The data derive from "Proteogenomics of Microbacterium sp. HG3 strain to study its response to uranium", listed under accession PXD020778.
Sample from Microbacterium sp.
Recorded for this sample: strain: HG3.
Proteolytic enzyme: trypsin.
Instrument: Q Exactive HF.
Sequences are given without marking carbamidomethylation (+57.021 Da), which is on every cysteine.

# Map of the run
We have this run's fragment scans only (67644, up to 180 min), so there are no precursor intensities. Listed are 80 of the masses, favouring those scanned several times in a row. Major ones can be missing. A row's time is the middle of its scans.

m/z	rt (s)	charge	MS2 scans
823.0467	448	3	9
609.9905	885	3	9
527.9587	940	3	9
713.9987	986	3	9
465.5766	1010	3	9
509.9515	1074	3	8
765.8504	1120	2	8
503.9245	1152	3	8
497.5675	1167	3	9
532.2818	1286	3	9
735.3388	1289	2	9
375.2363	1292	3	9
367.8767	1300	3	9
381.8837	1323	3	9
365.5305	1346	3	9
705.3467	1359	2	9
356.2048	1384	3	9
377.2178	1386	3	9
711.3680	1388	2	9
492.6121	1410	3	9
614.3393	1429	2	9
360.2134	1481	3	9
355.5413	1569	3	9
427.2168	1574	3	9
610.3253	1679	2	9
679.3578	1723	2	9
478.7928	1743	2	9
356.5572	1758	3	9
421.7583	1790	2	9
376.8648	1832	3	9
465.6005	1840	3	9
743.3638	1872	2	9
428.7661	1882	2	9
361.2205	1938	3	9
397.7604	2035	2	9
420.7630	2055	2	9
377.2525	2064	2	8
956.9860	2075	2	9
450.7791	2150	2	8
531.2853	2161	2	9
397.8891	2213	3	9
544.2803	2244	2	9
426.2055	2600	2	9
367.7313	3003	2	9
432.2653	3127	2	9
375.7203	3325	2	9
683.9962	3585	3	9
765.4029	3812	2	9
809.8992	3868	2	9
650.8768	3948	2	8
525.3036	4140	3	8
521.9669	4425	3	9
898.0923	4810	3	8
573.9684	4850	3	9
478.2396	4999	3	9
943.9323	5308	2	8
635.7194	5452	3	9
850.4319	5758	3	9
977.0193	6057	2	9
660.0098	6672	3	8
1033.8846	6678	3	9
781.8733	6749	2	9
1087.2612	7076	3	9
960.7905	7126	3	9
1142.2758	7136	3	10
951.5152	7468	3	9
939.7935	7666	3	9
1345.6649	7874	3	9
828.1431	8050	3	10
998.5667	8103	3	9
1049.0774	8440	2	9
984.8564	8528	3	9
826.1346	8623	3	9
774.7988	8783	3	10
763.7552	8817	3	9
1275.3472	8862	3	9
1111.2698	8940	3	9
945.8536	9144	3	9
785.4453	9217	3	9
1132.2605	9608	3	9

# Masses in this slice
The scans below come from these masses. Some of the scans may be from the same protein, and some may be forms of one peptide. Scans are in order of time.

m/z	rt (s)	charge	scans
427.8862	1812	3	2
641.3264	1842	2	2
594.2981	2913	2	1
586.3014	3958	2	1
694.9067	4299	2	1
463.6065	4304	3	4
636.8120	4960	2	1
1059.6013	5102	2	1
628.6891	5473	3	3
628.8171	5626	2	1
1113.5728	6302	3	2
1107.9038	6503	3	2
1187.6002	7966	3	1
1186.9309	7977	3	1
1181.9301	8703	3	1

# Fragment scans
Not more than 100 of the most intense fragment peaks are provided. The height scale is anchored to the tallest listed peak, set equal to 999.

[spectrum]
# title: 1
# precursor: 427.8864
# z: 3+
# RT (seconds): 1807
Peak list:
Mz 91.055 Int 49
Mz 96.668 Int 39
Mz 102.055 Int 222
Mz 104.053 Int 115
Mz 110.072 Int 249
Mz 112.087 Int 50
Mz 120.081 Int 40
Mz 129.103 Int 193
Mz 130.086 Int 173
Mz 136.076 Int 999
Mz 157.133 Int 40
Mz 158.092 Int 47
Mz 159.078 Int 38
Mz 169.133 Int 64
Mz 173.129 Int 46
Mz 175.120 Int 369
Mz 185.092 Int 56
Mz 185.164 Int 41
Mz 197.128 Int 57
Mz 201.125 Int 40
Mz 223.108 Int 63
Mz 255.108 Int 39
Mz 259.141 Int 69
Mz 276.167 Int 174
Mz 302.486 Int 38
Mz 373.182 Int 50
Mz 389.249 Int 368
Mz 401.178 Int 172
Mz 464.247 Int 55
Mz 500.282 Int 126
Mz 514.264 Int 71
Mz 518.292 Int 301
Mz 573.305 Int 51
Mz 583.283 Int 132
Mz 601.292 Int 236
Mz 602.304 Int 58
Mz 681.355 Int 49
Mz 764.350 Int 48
Matched peaks: y1+ = 175.120, y2+ = 276.167, y3+ = 389.249, y4+ = 518.292, y5+ = 681.355, b3+ = 401.178, b4+ = 514.264, b5+ = 601.292, b6+ = 764.350, y1-NH3+ = 158.092, y2-NH3+ = 259.141, y4-H2O+ = 500.282, b2-NH3+ = 255.108, b5-H2O+ = 583.283, a3+ = 373.182, int(IS-CO) = 173.129, int(IS) = 201.125, imm E = 102.055, imm R-NH3 = 112.087, imm Y = 136.076
Proposed sequence: DREISYELTR (almost certain)

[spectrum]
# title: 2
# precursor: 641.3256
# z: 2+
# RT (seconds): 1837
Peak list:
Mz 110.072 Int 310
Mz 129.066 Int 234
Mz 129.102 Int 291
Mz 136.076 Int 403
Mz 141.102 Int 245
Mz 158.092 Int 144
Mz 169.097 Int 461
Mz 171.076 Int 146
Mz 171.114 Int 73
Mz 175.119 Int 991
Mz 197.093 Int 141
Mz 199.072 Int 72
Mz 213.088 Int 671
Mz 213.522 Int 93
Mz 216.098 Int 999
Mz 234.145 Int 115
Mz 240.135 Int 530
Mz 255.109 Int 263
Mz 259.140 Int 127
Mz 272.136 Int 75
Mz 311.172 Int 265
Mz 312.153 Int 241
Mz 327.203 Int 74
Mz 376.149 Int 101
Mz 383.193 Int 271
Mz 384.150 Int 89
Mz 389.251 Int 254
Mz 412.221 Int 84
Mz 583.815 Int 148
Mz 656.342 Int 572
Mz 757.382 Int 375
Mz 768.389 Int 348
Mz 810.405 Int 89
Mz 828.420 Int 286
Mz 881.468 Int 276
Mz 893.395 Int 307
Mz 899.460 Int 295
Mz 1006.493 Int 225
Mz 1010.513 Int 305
Matched peaks: y1+ = 175.119, y3+ = 389.251, y6+ = 768.389, y7+ = 881.468, y8+ = 1010.513, y9++ = 583.815, b2+ = 272.136, b7+ = 893.395, b8+ = 1006.493, y1-NH3+ = 158.092, y2-NH3+ = 259.140, b2-NH3+ = 255.109, b3-NH3+ = 384.150, imm Y = 136.076
Proposed sequence: DREISYELTR (almost certain)

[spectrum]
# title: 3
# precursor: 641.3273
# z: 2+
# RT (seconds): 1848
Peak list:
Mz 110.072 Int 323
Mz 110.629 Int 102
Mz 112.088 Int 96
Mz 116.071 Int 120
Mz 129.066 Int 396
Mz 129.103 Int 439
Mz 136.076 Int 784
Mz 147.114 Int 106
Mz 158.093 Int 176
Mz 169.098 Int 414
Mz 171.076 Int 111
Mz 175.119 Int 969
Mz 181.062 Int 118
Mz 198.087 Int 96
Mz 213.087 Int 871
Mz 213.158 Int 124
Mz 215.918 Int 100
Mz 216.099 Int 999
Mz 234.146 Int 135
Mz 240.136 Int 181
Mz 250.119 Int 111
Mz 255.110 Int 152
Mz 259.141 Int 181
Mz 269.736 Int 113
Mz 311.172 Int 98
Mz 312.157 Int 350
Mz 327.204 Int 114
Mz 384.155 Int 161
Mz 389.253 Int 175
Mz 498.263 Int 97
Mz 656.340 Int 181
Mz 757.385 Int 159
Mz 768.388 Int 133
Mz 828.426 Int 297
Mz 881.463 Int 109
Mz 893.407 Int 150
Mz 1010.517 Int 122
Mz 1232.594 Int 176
Same precursor as scan 2 and at about the same time. Recurring here: that scan's b7+, y1+, y3+, y6+, y7+ and y8+.
Matched peaks: y1+ = 175.119, y3+ = 389.253, y6+ = 768.388, y7+ = 881.463, y8+ = 1010.517, b7+ = 893.407, y1-NH3+ = 158.093, y2-NH3+ = 259.141, b2-NH3+ = 255.110, b3-NH3+ = 384.155, imm R-NH3 = 112.088, imm Y = 136.076
Proposed sequence: DREISYELTR (almost certain)

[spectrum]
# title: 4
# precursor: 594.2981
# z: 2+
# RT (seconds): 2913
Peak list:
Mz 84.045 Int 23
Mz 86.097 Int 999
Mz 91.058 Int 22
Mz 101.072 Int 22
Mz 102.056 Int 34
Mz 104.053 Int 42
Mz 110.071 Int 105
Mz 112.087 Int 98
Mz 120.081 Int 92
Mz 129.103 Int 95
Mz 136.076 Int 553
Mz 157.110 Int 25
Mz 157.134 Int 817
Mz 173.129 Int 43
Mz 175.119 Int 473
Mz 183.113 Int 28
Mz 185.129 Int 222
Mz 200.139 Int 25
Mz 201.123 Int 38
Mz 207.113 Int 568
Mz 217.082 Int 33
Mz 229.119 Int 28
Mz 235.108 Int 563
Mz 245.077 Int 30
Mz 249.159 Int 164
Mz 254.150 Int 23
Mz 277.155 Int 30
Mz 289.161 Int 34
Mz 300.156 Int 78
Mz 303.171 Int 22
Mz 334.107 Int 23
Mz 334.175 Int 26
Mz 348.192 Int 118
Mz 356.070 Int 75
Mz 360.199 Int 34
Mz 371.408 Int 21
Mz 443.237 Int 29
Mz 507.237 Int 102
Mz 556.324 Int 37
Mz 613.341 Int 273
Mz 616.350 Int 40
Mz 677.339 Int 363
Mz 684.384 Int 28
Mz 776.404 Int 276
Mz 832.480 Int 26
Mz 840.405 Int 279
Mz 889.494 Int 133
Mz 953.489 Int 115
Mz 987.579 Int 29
Matched peaks: y1+ = 175.119, y3+ = 289.161, y4+ = 360.199, y5+ = 507.237, y7+ = 677.339, y8+ = 840.405, y9+ = 953.489, b2+ = 235.108, b3+ = 348.192, y1-H2O+ = 157.110, y5-CH4SO+ = 443.237, y6-CH4SO+ = 556.324, y7-CH4SO+ = 613.341, y8-CH4SO+ = 776.404, y9-CH4SO+ = 889.494, a2+ = 207.113, int(YL-CO) = 249.159, int(YL) = 277.155, int(LYG) = 334.175, imm L/I = 86.097, imm M = 104.053, imm R-NH3 = 112.087, imm Y = 136.076
Proposed sequence: AYLYGLM(+15.99)AGGR (almost certain)

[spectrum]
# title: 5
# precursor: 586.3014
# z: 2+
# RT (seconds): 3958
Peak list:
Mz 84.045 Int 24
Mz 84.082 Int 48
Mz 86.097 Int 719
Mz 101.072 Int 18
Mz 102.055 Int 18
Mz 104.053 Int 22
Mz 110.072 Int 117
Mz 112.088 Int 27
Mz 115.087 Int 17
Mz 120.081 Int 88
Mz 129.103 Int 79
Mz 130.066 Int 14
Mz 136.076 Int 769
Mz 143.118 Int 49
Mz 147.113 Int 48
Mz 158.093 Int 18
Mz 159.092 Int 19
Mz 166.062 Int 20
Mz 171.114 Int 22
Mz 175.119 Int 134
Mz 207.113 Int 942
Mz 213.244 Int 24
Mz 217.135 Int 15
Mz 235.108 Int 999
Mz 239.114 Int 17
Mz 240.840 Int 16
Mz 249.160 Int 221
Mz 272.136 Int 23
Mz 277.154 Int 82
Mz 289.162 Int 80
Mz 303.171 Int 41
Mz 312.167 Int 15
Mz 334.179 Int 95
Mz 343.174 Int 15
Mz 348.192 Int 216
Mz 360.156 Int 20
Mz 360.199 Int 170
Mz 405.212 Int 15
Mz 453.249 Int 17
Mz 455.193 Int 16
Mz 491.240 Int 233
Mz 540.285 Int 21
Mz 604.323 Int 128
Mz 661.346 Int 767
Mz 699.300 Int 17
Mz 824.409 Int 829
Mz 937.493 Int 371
Against scan 4, the neutral mass is about 15.99 Da lighter. Recurring here: scan 4's b2+, b3+, y1+, y3+ and y4+. Moved by the same mass: that scan's y5+ to 491.240, y7+ to 661.346, y8+ to 824.409, y9+ to 937.493.
Matched peaks: y1+ = 175.119, y3+ = 289.162, y4+ = 360.199, y5+ = 491.240, y6+ = 604.323, y7+ = 661.346, y8+ = 824.409, y9+ = 937.493, b2+ = 235.108, b3+ = 348.192, y1-NH3+ = 158.093, y3-NH3+ = 272.136, y4-NH3+ = 343.174, a2+ = 207.113, int(GL-CO) = 143.118, int(GL) = 171.114, int(YL-CO) = 249.160, int(YL) = 277.154, int(LYG) = 334.179, imm L/I = 86.097, imm M = 104.053, imm R-NH3 = 112.088, imm Y = 136.076
Proposed sequence: AYLYGLMAGGR (almost certain)

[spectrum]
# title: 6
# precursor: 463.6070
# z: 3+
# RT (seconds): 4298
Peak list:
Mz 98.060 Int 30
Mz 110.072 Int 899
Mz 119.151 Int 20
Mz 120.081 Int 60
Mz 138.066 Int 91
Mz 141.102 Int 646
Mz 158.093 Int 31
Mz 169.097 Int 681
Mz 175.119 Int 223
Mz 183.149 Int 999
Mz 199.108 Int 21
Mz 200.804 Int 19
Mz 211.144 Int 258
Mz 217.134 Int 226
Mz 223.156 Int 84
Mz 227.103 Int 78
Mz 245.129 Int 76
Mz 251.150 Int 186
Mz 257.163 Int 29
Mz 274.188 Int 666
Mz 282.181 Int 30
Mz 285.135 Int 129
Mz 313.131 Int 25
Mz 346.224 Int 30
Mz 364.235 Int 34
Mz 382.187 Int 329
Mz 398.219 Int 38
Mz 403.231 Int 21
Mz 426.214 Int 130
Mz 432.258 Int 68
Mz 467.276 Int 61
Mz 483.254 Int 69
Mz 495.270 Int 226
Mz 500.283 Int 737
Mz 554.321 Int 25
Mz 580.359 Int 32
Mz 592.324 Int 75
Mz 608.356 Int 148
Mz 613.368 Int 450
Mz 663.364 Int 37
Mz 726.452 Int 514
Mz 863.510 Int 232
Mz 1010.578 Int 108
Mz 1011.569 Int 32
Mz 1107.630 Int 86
Matched peaks: y1+ = 175.119, y2+ = 274.188, y3+ = 403.231, y4+ = 500.283, y5+ = 613.368, y6+ = 726.452, y7+ = 863.510, y7++ = 432.258, y8+ = 1010.578, y9+ = 1107.630, y9++ = 554.321, b2+ = 169.097, b3+ = 282.181, b6+ = 663.364, y1-NH3+ = 158.093, y2-NH3+ = 257.163, y4-NH3+ = 483.254, a2+ = 141.102, int(PI-CO) = 183.149, int(PE-CO) = 199.108, int(PI) = 211.144, int(PF-CO) = 217.134, int(HL-CO) = 223.156, int(PE) = 227.103, int(PF) = 245.129, int(HL) = 251.150, int(FH) = 285.135, int(HLL) = 364.235, int(PFH) = 382.187, int(FHL) = 398.219, int(IPFH) = 495.270, int(PIPFH) = 592.324, int(PFHLL) = 608.356, imm H = 110.072, imm F = 120.081
Proposed sequence: APIPFHLLPEVR (almost certain)

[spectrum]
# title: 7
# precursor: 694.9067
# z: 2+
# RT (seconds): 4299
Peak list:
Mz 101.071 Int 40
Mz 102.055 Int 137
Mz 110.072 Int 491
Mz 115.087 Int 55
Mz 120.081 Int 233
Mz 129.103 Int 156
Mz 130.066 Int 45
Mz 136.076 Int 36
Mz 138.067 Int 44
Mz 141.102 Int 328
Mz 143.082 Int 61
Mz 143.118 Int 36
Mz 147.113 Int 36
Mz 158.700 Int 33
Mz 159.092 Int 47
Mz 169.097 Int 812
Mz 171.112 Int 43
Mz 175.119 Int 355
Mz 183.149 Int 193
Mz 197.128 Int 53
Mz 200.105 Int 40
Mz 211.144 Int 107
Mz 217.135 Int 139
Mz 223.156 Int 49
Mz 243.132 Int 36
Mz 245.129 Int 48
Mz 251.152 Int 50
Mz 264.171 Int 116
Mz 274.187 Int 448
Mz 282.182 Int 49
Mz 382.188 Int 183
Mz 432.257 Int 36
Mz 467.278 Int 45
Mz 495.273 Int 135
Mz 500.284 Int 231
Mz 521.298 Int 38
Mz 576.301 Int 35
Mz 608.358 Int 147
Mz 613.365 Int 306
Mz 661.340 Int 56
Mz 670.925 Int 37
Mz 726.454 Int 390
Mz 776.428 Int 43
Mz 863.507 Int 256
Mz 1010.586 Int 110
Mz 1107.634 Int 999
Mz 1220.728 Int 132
The same neutral mass as scan 6, in a different charge state and at about the same time. Recurring here: that scan's y2+, y4+, y5+, y6+, y7+, y7++, y8+ and y9+.
Matched peaks: y1+ = 175.119, y2+ = 274.187, y4+ = 500.284, y5+ = 613.365, y6+ = 726.454, y7+ = 863.507, y7++ = 432.257, y8+ = 1010.586, y9+ = 1107.634, y10+ = 1220.728, b2+ = 169.097, b3+ = 282.182, b3-H2O+ = 264.171, a2+ = 141.102, int(PI-CO) = 183.149, int(PI) = 211.144, int(PF-CO) = 217.135, int(HL-CO) = 223.156, int(PF) = 245.129, int(HL) = 251.152, int(PFH) = 382.188, int(IPFH) = 495.273, int(PFHLL) = 608.358, imm E = 102.055, imm H = 110.072, imm F = 120.081
Proposed sequence: APIPFHLLPEVR (almost certain)

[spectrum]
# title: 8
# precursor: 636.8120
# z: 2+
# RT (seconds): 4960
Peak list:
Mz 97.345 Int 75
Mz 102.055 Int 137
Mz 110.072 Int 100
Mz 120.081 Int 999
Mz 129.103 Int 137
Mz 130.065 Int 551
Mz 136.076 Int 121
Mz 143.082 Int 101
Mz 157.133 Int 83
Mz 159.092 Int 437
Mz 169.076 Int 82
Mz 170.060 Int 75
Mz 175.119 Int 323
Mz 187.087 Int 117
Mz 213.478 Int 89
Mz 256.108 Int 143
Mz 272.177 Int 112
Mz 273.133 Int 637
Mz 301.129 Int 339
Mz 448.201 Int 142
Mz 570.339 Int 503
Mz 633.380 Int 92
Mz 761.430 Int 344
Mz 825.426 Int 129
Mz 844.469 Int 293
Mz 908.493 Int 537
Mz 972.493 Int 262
Matched peaks: y1+ = 175.119, y6+ = 825.426, y7+ = 972.493, b2+ = 301.129, b3+ = 448.201, y6-CH4SO+ = 761.430, y7-CH4SO+ = 908.493, a2+ = 273.133, imm F = 120.081, imm Y = 136.076, imm W = 159.092
Proposed sequence: NWFQLYVM(+15.99)R (highly likely)

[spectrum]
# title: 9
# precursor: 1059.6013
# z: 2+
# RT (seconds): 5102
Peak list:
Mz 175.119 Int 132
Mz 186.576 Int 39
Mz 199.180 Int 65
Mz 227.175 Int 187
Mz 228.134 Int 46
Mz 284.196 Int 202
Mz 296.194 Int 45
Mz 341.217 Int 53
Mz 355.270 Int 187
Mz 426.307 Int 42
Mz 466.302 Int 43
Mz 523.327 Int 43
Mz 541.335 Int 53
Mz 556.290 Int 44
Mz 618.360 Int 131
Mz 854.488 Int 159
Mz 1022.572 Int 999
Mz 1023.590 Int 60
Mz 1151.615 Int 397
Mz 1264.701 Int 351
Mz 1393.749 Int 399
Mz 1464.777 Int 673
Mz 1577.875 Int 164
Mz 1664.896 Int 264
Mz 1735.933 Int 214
Matched peaks: y1+ = 175.119, y5+ = 618.360, y9+ = 1022.572, y10+ = 1151.615, y12+ = 1393.749, y13+ = 1464.777, y14+ = 1577.875, y15+ = 1664.896, y16+ = 1735.933, b2+ = 227.175, b3+ = 284.196, b6+ = 541.335, b6-H2O+ = 523.327, a2+ = 199.180, int(GVA) = 228.134, int(LGVA) = 341.217
Proposed sequence: LLGVASLAELEPAHVTQLTR (almost certain)

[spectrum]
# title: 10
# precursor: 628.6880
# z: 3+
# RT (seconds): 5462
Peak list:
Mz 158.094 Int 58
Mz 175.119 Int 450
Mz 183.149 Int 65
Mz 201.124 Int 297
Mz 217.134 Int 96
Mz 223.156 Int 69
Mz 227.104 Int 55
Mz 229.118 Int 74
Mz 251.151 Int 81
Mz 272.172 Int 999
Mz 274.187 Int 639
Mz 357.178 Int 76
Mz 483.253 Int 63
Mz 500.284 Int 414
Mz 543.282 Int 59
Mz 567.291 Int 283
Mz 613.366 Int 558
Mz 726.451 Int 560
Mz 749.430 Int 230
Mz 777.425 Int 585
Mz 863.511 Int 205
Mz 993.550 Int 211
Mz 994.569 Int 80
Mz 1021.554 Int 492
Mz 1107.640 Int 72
Against scan 6, the neutral mass is about 495.24 Da heavier. The peaks in common include that scan's y1+, y2+, y4+, y5+, y6+, y7+ and y9+. Moved by the same mass: scan 6's b3+ to 777.425 (b7+ here).
Matched peaks: y1+ = 175.119, y2+ = 274.187, y4+ = 500.284, y5+ = 613.366, y6+ = 726.451, y7+ = 863.511, y9+ = 1107.640, b5+ = 567.291, b7+ = 777.425, b9+ = 1021.554, y1-NH3+ = 158.094, y4-NH3+ = 483.253, y8-NH3+ = 993.550, a7+ = 749.430, int(LD-CO) = 201.124, int(HL-CO) = 223.156, int(PE) = 227.104, int(LD) = 229.118, int(HL) = 251.151
Proposed sequence: (-17.03)-QLDRAPIPFHLLPEVR (almost certain)

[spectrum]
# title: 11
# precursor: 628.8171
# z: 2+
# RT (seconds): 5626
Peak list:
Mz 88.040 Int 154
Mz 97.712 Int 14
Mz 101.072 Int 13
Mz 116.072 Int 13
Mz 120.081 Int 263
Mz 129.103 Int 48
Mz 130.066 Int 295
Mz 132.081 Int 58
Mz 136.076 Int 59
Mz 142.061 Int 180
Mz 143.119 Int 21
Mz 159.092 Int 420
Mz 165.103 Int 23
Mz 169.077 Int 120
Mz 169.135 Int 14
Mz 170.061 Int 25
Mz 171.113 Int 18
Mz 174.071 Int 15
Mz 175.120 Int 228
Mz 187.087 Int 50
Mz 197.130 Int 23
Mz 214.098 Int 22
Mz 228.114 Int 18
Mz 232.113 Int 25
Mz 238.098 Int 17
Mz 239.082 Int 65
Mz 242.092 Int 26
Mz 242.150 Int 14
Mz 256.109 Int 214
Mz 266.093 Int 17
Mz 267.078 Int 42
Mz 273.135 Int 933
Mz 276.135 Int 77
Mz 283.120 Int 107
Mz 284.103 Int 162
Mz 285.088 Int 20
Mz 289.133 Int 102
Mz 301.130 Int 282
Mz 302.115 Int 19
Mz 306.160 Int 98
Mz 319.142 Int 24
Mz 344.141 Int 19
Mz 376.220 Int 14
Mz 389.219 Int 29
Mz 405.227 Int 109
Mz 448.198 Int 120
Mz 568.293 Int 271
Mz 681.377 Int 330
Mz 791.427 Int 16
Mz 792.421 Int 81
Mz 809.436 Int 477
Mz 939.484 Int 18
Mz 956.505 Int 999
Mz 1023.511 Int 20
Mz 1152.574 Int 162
Against scan 8, the neutral mass is about 15.99 Da lighter. Recurring here: scan 8's b2+, b3+ and y1+. Shifted by that mass: scan 8's y6+ to 809.436, y7+ to 956.505.
Matched peaks: y1+ = 175.120, y2+ = 306.160, y3+ = 405.227, y4+ = 568.293, y5+ = 681.377, y6+ = 809.436, y7+ = 956.505, b2+ = 301.130, b3+ = 448.198, y2-NH3+ = 289.133, y4-NH3++ = 276.135, y7-NH3+ = 939.484, b2-H2O+ = 283.120, b2-NH3+ = 284.103, a2+ = 273.135, int(QL) = 242.150, int(FQL) = 389.219, imm Q = 101.072, imm F = 120.081, imm Y = 136.076, imm W = 159.092
Proposed sequence: NWFQLYVMR (almost certain)

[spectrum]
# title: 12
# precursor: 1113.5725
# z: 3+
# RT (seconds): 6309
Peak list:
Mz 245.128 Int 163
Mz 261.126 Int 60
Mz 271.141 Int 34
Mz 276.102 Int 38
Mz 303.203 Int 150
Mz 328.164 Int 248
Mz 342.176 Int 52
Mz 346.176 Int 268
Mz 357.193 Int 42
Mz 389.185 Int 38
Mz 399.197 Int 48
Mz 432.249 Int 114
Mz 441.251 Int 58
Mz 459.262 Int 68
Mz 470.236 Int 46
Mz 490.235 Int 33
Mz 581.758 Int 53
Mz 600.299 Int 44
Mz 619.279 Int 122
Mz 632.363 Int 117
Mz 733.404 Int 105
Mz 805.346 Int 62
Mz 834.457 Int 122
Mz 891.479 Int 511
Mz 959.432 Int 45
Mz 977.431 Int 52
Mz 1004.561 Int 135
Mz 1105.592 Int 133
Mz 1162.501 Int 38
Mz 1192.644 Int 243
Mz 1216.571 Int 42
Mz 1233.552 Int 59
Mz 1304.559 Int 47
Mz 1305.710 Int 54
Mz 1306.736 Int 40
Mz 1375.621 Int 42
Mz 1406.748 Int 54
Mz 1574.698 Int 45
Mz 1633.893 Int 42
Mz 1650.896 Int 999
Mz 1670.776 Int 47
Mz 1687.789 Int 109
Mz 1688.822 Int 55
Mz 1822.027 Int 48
Matched peaks: y3+ = 303.203, y4+ = 432.249, y6+ = 632.363, y7+ = 733.404, y8+ = 834.457, y9+ = 891.479, y10+ = 1004.561, y11+ = 1105.592, y12+ = 1192.644, y13+ = 1305.710, y14+ = 1406.748, y16+ = 1650.896, b2+ = 261.126, b3+ = 389.185, b4+ = 490.235, b5+ = 619.279, b7+ = 805.346, b9+ = 977.431, b12+ = 1162.501, b13+ = 1233.552, b14+ = 1304.559, b15+ = 1375.621, b18+ = 1574.698, b19+ = 1687.789, y16-NH3+ = 1633.893, b9-H2O+ = 959.432, b19-NH3+ = 1670.776, int(PF) = 245.128, int(AGAA) = 271.141, int(M(+15.99)Q) = 276.102, int(PFT-H2O) = 328.164, int(PFT) = 346.176, int(IPFT) = 459.262
Proposed sequence: LM(+15.99)QTEGETAGAGAAAAAGIPFTLSTLGTTSIEGVK isolated at M+1 (almost certain)

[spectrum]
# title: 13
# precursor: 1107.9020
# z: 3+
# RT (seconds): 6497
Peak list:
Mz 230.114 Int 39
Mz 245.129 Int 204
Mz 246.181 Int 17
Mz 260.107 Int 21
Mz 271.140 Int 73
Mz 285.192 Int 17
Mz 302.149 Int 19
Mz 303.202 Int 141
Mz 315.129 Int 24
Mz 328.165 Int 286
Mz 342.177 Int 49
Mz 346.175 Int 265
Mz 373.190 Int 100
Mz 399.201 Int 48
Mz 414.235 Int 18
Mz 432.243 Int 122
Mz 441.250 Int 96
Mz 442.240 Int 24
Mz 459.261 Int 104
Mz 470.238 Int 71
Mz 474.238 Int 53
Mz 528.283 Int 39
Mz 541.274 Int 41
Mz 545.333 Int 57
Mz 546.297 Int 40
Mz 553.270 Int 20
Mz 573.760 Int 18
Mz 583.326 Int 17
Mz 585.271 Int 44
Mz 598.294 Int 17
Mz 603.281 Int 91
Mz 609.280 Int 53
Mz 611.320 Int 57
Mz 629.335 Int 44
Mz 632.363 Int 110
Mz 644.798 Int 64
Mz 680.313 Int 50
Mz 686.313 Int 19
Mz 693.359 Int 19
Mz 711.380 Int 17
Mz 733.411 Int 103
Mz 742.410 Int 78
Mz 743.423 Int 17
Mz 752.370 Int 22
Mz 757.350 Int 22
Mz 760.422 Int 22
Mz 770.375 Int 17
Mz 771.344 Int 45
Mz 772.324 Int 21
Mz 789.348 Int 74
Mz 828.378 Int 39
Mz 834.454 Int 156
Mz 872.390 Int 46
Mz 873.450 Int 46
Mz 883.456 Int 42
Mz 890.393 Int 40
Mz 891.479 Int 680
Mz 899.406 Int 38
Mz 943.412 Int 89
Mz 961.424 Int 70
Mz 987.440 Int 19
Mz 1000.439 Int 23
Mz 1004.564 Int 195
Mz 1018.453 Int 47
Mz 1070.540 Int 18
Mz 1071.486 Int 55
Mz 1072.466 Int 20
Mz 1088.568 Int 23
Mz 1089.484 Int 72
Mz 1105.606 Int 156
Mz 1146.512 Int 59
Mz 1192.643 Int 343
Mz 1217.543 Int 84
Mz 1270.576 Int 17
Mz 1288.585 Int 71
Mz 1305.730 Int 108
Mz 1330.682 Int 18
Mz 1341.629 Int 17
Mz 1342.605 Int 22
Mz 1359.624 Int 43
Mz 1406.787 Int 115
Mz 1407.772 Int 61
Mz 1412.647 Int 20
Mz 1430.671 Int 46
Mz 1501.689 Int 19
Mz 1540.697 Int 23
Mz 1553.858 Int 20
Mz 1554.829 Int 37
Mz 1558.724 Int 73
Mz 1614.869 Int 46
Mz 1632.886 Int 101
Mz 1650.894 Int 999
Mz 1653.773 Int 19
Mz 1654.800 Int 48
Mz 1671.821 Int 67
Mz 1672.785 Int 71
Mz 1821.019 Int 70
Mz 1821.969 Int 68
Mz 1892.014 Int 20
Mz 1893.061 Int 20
Matched peaks: y2+ = 246.181, y3+ = 303.202, y4+ = 432.243, y5+ = 545.333, y6+ = 632.363, y7+ = 733.411, y8+ = 834.454, y9+ = 891.479, y10+ = 1004.564, y11+ = 1105.606, y12+ = 1192.643, y13+ = 1305.730, y14+ = 1406.787, y15+ = 1553.858, y16+ = 1650.894, y18+ = 1821.019, y19+ = 1892.014, b2+ = 245.129, b3+ = 373.190, b4+ = 474.238, b5+ = 603.281, b7+ = 789.348, b8+ = 890.393, b9+ = 961.424, b10+ = 1018.453, b11+ = 1089.484, b12+ = 1146.512, b13+ = 1217.543, b14+ = 1288.585, b15+ = 1359.624, b16+ = 1430.671, b17+ = 1501.689, b18+ = 1558.724, b19+ = 1671.821, y3-H2O+ = 285.192, y4-H2O+ = 414.235, y11-NH3+ = 1088.568, y16-H2O+ = 1632.886, b5-H2O+ = 585.271, b7-H2O+ = 771.344, b7-NH3+ = 772.324, b8-H2O+ = 872.390, b9-H2O+ = 943.412, b10-H2O+ = 1000.439, b11-H2O+ = 1071.486, b11-NH3+ = 1072.466, b14-H2O+ = 1270.576, b15-H2O+ = 1341.629, b15-NH3+ = 1342.605, b16-H2O+ = 1412.647, b18-H2O+ = 1540.697, b19-H2O+ = 1653.773, b19-NH3+ = 1654.800, int(QT) = 230.114, int(MQ) = 260.107, int(AGAA) = 271.140, int(PFT-H2O) = 328.165, int(PFT) = 346.175, int(IPFT) = 459.261, int(PFTLS) = 546.297
Proposed sequence: LMQTEGETAGAGAAAAAGIPFTLSTLGTTSIEGVK (almost certain)

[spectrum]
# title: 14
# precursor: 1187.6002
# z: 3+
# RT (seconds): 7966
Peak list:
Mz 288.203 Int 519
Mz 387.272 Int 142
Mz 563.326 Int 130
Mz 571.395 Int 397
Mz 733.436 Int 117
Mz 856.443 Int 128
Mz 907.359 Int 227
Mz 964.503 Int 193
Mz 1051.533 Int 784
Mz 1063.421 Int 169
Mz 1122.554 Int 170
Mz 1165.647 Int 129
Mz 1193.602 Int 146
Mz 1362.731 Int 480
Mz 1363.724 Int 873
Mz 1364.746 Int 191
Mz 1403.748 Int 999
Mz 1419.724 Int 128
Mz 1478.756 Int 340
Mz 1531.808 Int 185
Matched peaks: y2+ = 288.203, y3+ = 387.272, y5+ = 571.395, y8+ = 964.503, y9+ = 1051.533, y12+ = 1362.731, y12+ iso1 = 1363.724
Proposed sequence: LEFASLSTTGGTVGELLDAAM(+15.99)DPTISYDDLAVIR isolated at M+3 (about even)

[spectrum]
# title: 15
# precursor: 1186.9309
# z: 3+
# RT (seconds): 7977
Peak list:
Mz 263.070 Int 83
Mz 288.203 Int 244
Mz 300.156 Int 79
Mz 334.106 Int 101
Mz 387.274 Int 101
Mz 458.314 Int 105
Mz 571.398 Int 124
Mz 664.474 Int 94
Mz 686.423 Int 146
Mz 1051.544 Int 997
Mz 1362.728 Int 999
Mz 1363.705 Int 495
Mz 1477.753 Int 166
Matched peaks: y2+ = 288.203, y3+ = 387.274, y4+ = 458.314, y5+ = 571.398, y6+ = 686.423, y9+ = 1051.544, y12+ = 1362.728, y13+ = 1477.753, int(M(+15.99)D) = 263.070, int(GEL) = 300.156, int(AM(+15.99)D) = 334.106
Proposed sequence: LEFASLSTTGGTVGELLDAAM(+15.99)DPTISYDDLAVIR isolated at M+1 (about even)

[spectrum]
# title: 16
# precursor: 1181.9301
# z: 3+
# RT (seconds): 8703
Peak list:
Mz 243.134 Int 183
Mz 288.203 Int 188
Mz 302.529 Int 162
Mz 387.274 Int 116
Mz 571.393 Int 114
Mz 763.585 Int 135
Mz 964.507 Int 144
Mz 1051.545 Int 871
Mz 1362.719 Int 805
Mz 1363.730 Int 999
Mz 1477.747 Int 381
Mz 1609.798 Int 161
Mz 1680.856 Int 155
Matched peaks: y2+ = 288.203, y3+ = 387.274, y5+ = 571.393, y8+ = 964.507, y9+ = 1051.545, y12+ = 1362.719, y13+ = 1477.747, b2+ = 243.134, y12+ iso1 = 1363.730
Proposed sequence: LEFASLSTTGGTVGELLDAAMDPTISYDDLAVIR isolated at M+2 (about even)

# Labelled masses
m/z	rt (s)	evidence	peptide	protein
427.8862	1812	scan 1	DREISYELTR	Alpha-hydroxy-acid oxidizing protein (A0ACD4B3F7)
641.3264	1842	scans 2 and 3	DREISYELTR	Alpha-hydroxy-acid oxidizing protein (A0ACD4B3F7)
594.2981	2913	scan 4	AYLYGLM(+15.99)AGGR	Alpha-hydroxy-acid oxidizing protein (A0ACD4B3F7)
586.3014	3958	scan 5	AYLYGLMAGGR	Alpha-hydroxy-acid oxidizing protein (A0ACD4B3F7)
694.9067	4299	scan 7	APIPFHLLPEVR	Alpha-hydroxy-acid oxidizing protein (A0ACD4B3F7)
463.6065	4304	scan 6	APIPFHLLPEVR	Alpha-hydroxy-acid oxidizing protein (A0ACD4B3F7)
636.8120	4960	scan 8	NWFQLYVM(+15.99)R	Alpha-hydroxy-acid oxidizing protein (A0ACD4B3F7)
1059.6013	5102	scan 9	LLGVASLAELEPAHVTQLTR	Alpha-hydroxy-acid oxidizing protein (A0ACD4B3F7)
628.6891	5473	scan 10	(-17.03)-QLDRAPIPFHLLPEVR	Alpha-hydroxy-acid oxidizing protein (A0ACD4B3F7)
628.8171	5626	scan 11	NWFQLYVMR	Alpha-hydroxy-acid oxidizing protein (A0ACD4B3F7)
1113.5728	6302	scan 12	LM(+15.99)QTEGETAGAGAAAAAGIPFTLSTLGTTSIEGVK isolated at M+1	Alpha-hydroxy-acid oxidizing protein (A0ACD4B3F7)
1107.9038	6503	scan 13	LMQTEGETAGAGAAAAAGIPFTLSTLGTTSIEGVK	Alpha-hydroxy-acid oxidizing protein (A0ACD4B3F7)
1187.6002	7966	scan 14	LEFASLSTTGGTVGELLDAAM(+15.99)DPTISYDDLAVIR isolated at M+3 (uncertain)	Alpha-hydroxy-acid oxidizing protein (A0ACD4B3F7), if the peptide is right
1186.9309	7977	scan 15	LEFASLSTTGGTVGELLDAAM(+15.99)DPTISYDDLAVIR isolated at M+1 (uncertain)	Alpha-hydroxy-acid oxidizing protein (A0ACD4B3F7), if the peptide is right
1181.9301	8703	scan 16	LEFASLSTTGGTVGELLDAAMDPTISYDDLAVIR isolated at M+2 (uncertain)	Alpha-hydroxy-acid oxidizing protein (A0ACD4B3F7), if the peptide is right

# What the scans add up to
- Scans 1, 2, 3, 4, 5, 6, 7, 8, 9, 10, 11, 12 and 13: 7 peptides of Alpha-hydroxy-acid oxidizing protein (NMQ05_13940, A0ACD4B3F7, Microbacterium maritypicum). These scans cover residues 113-147, 155-173, 304-319, 356-366 and 386-405 of its 419 residues. Scans 14, 15 and 16 may belong here too.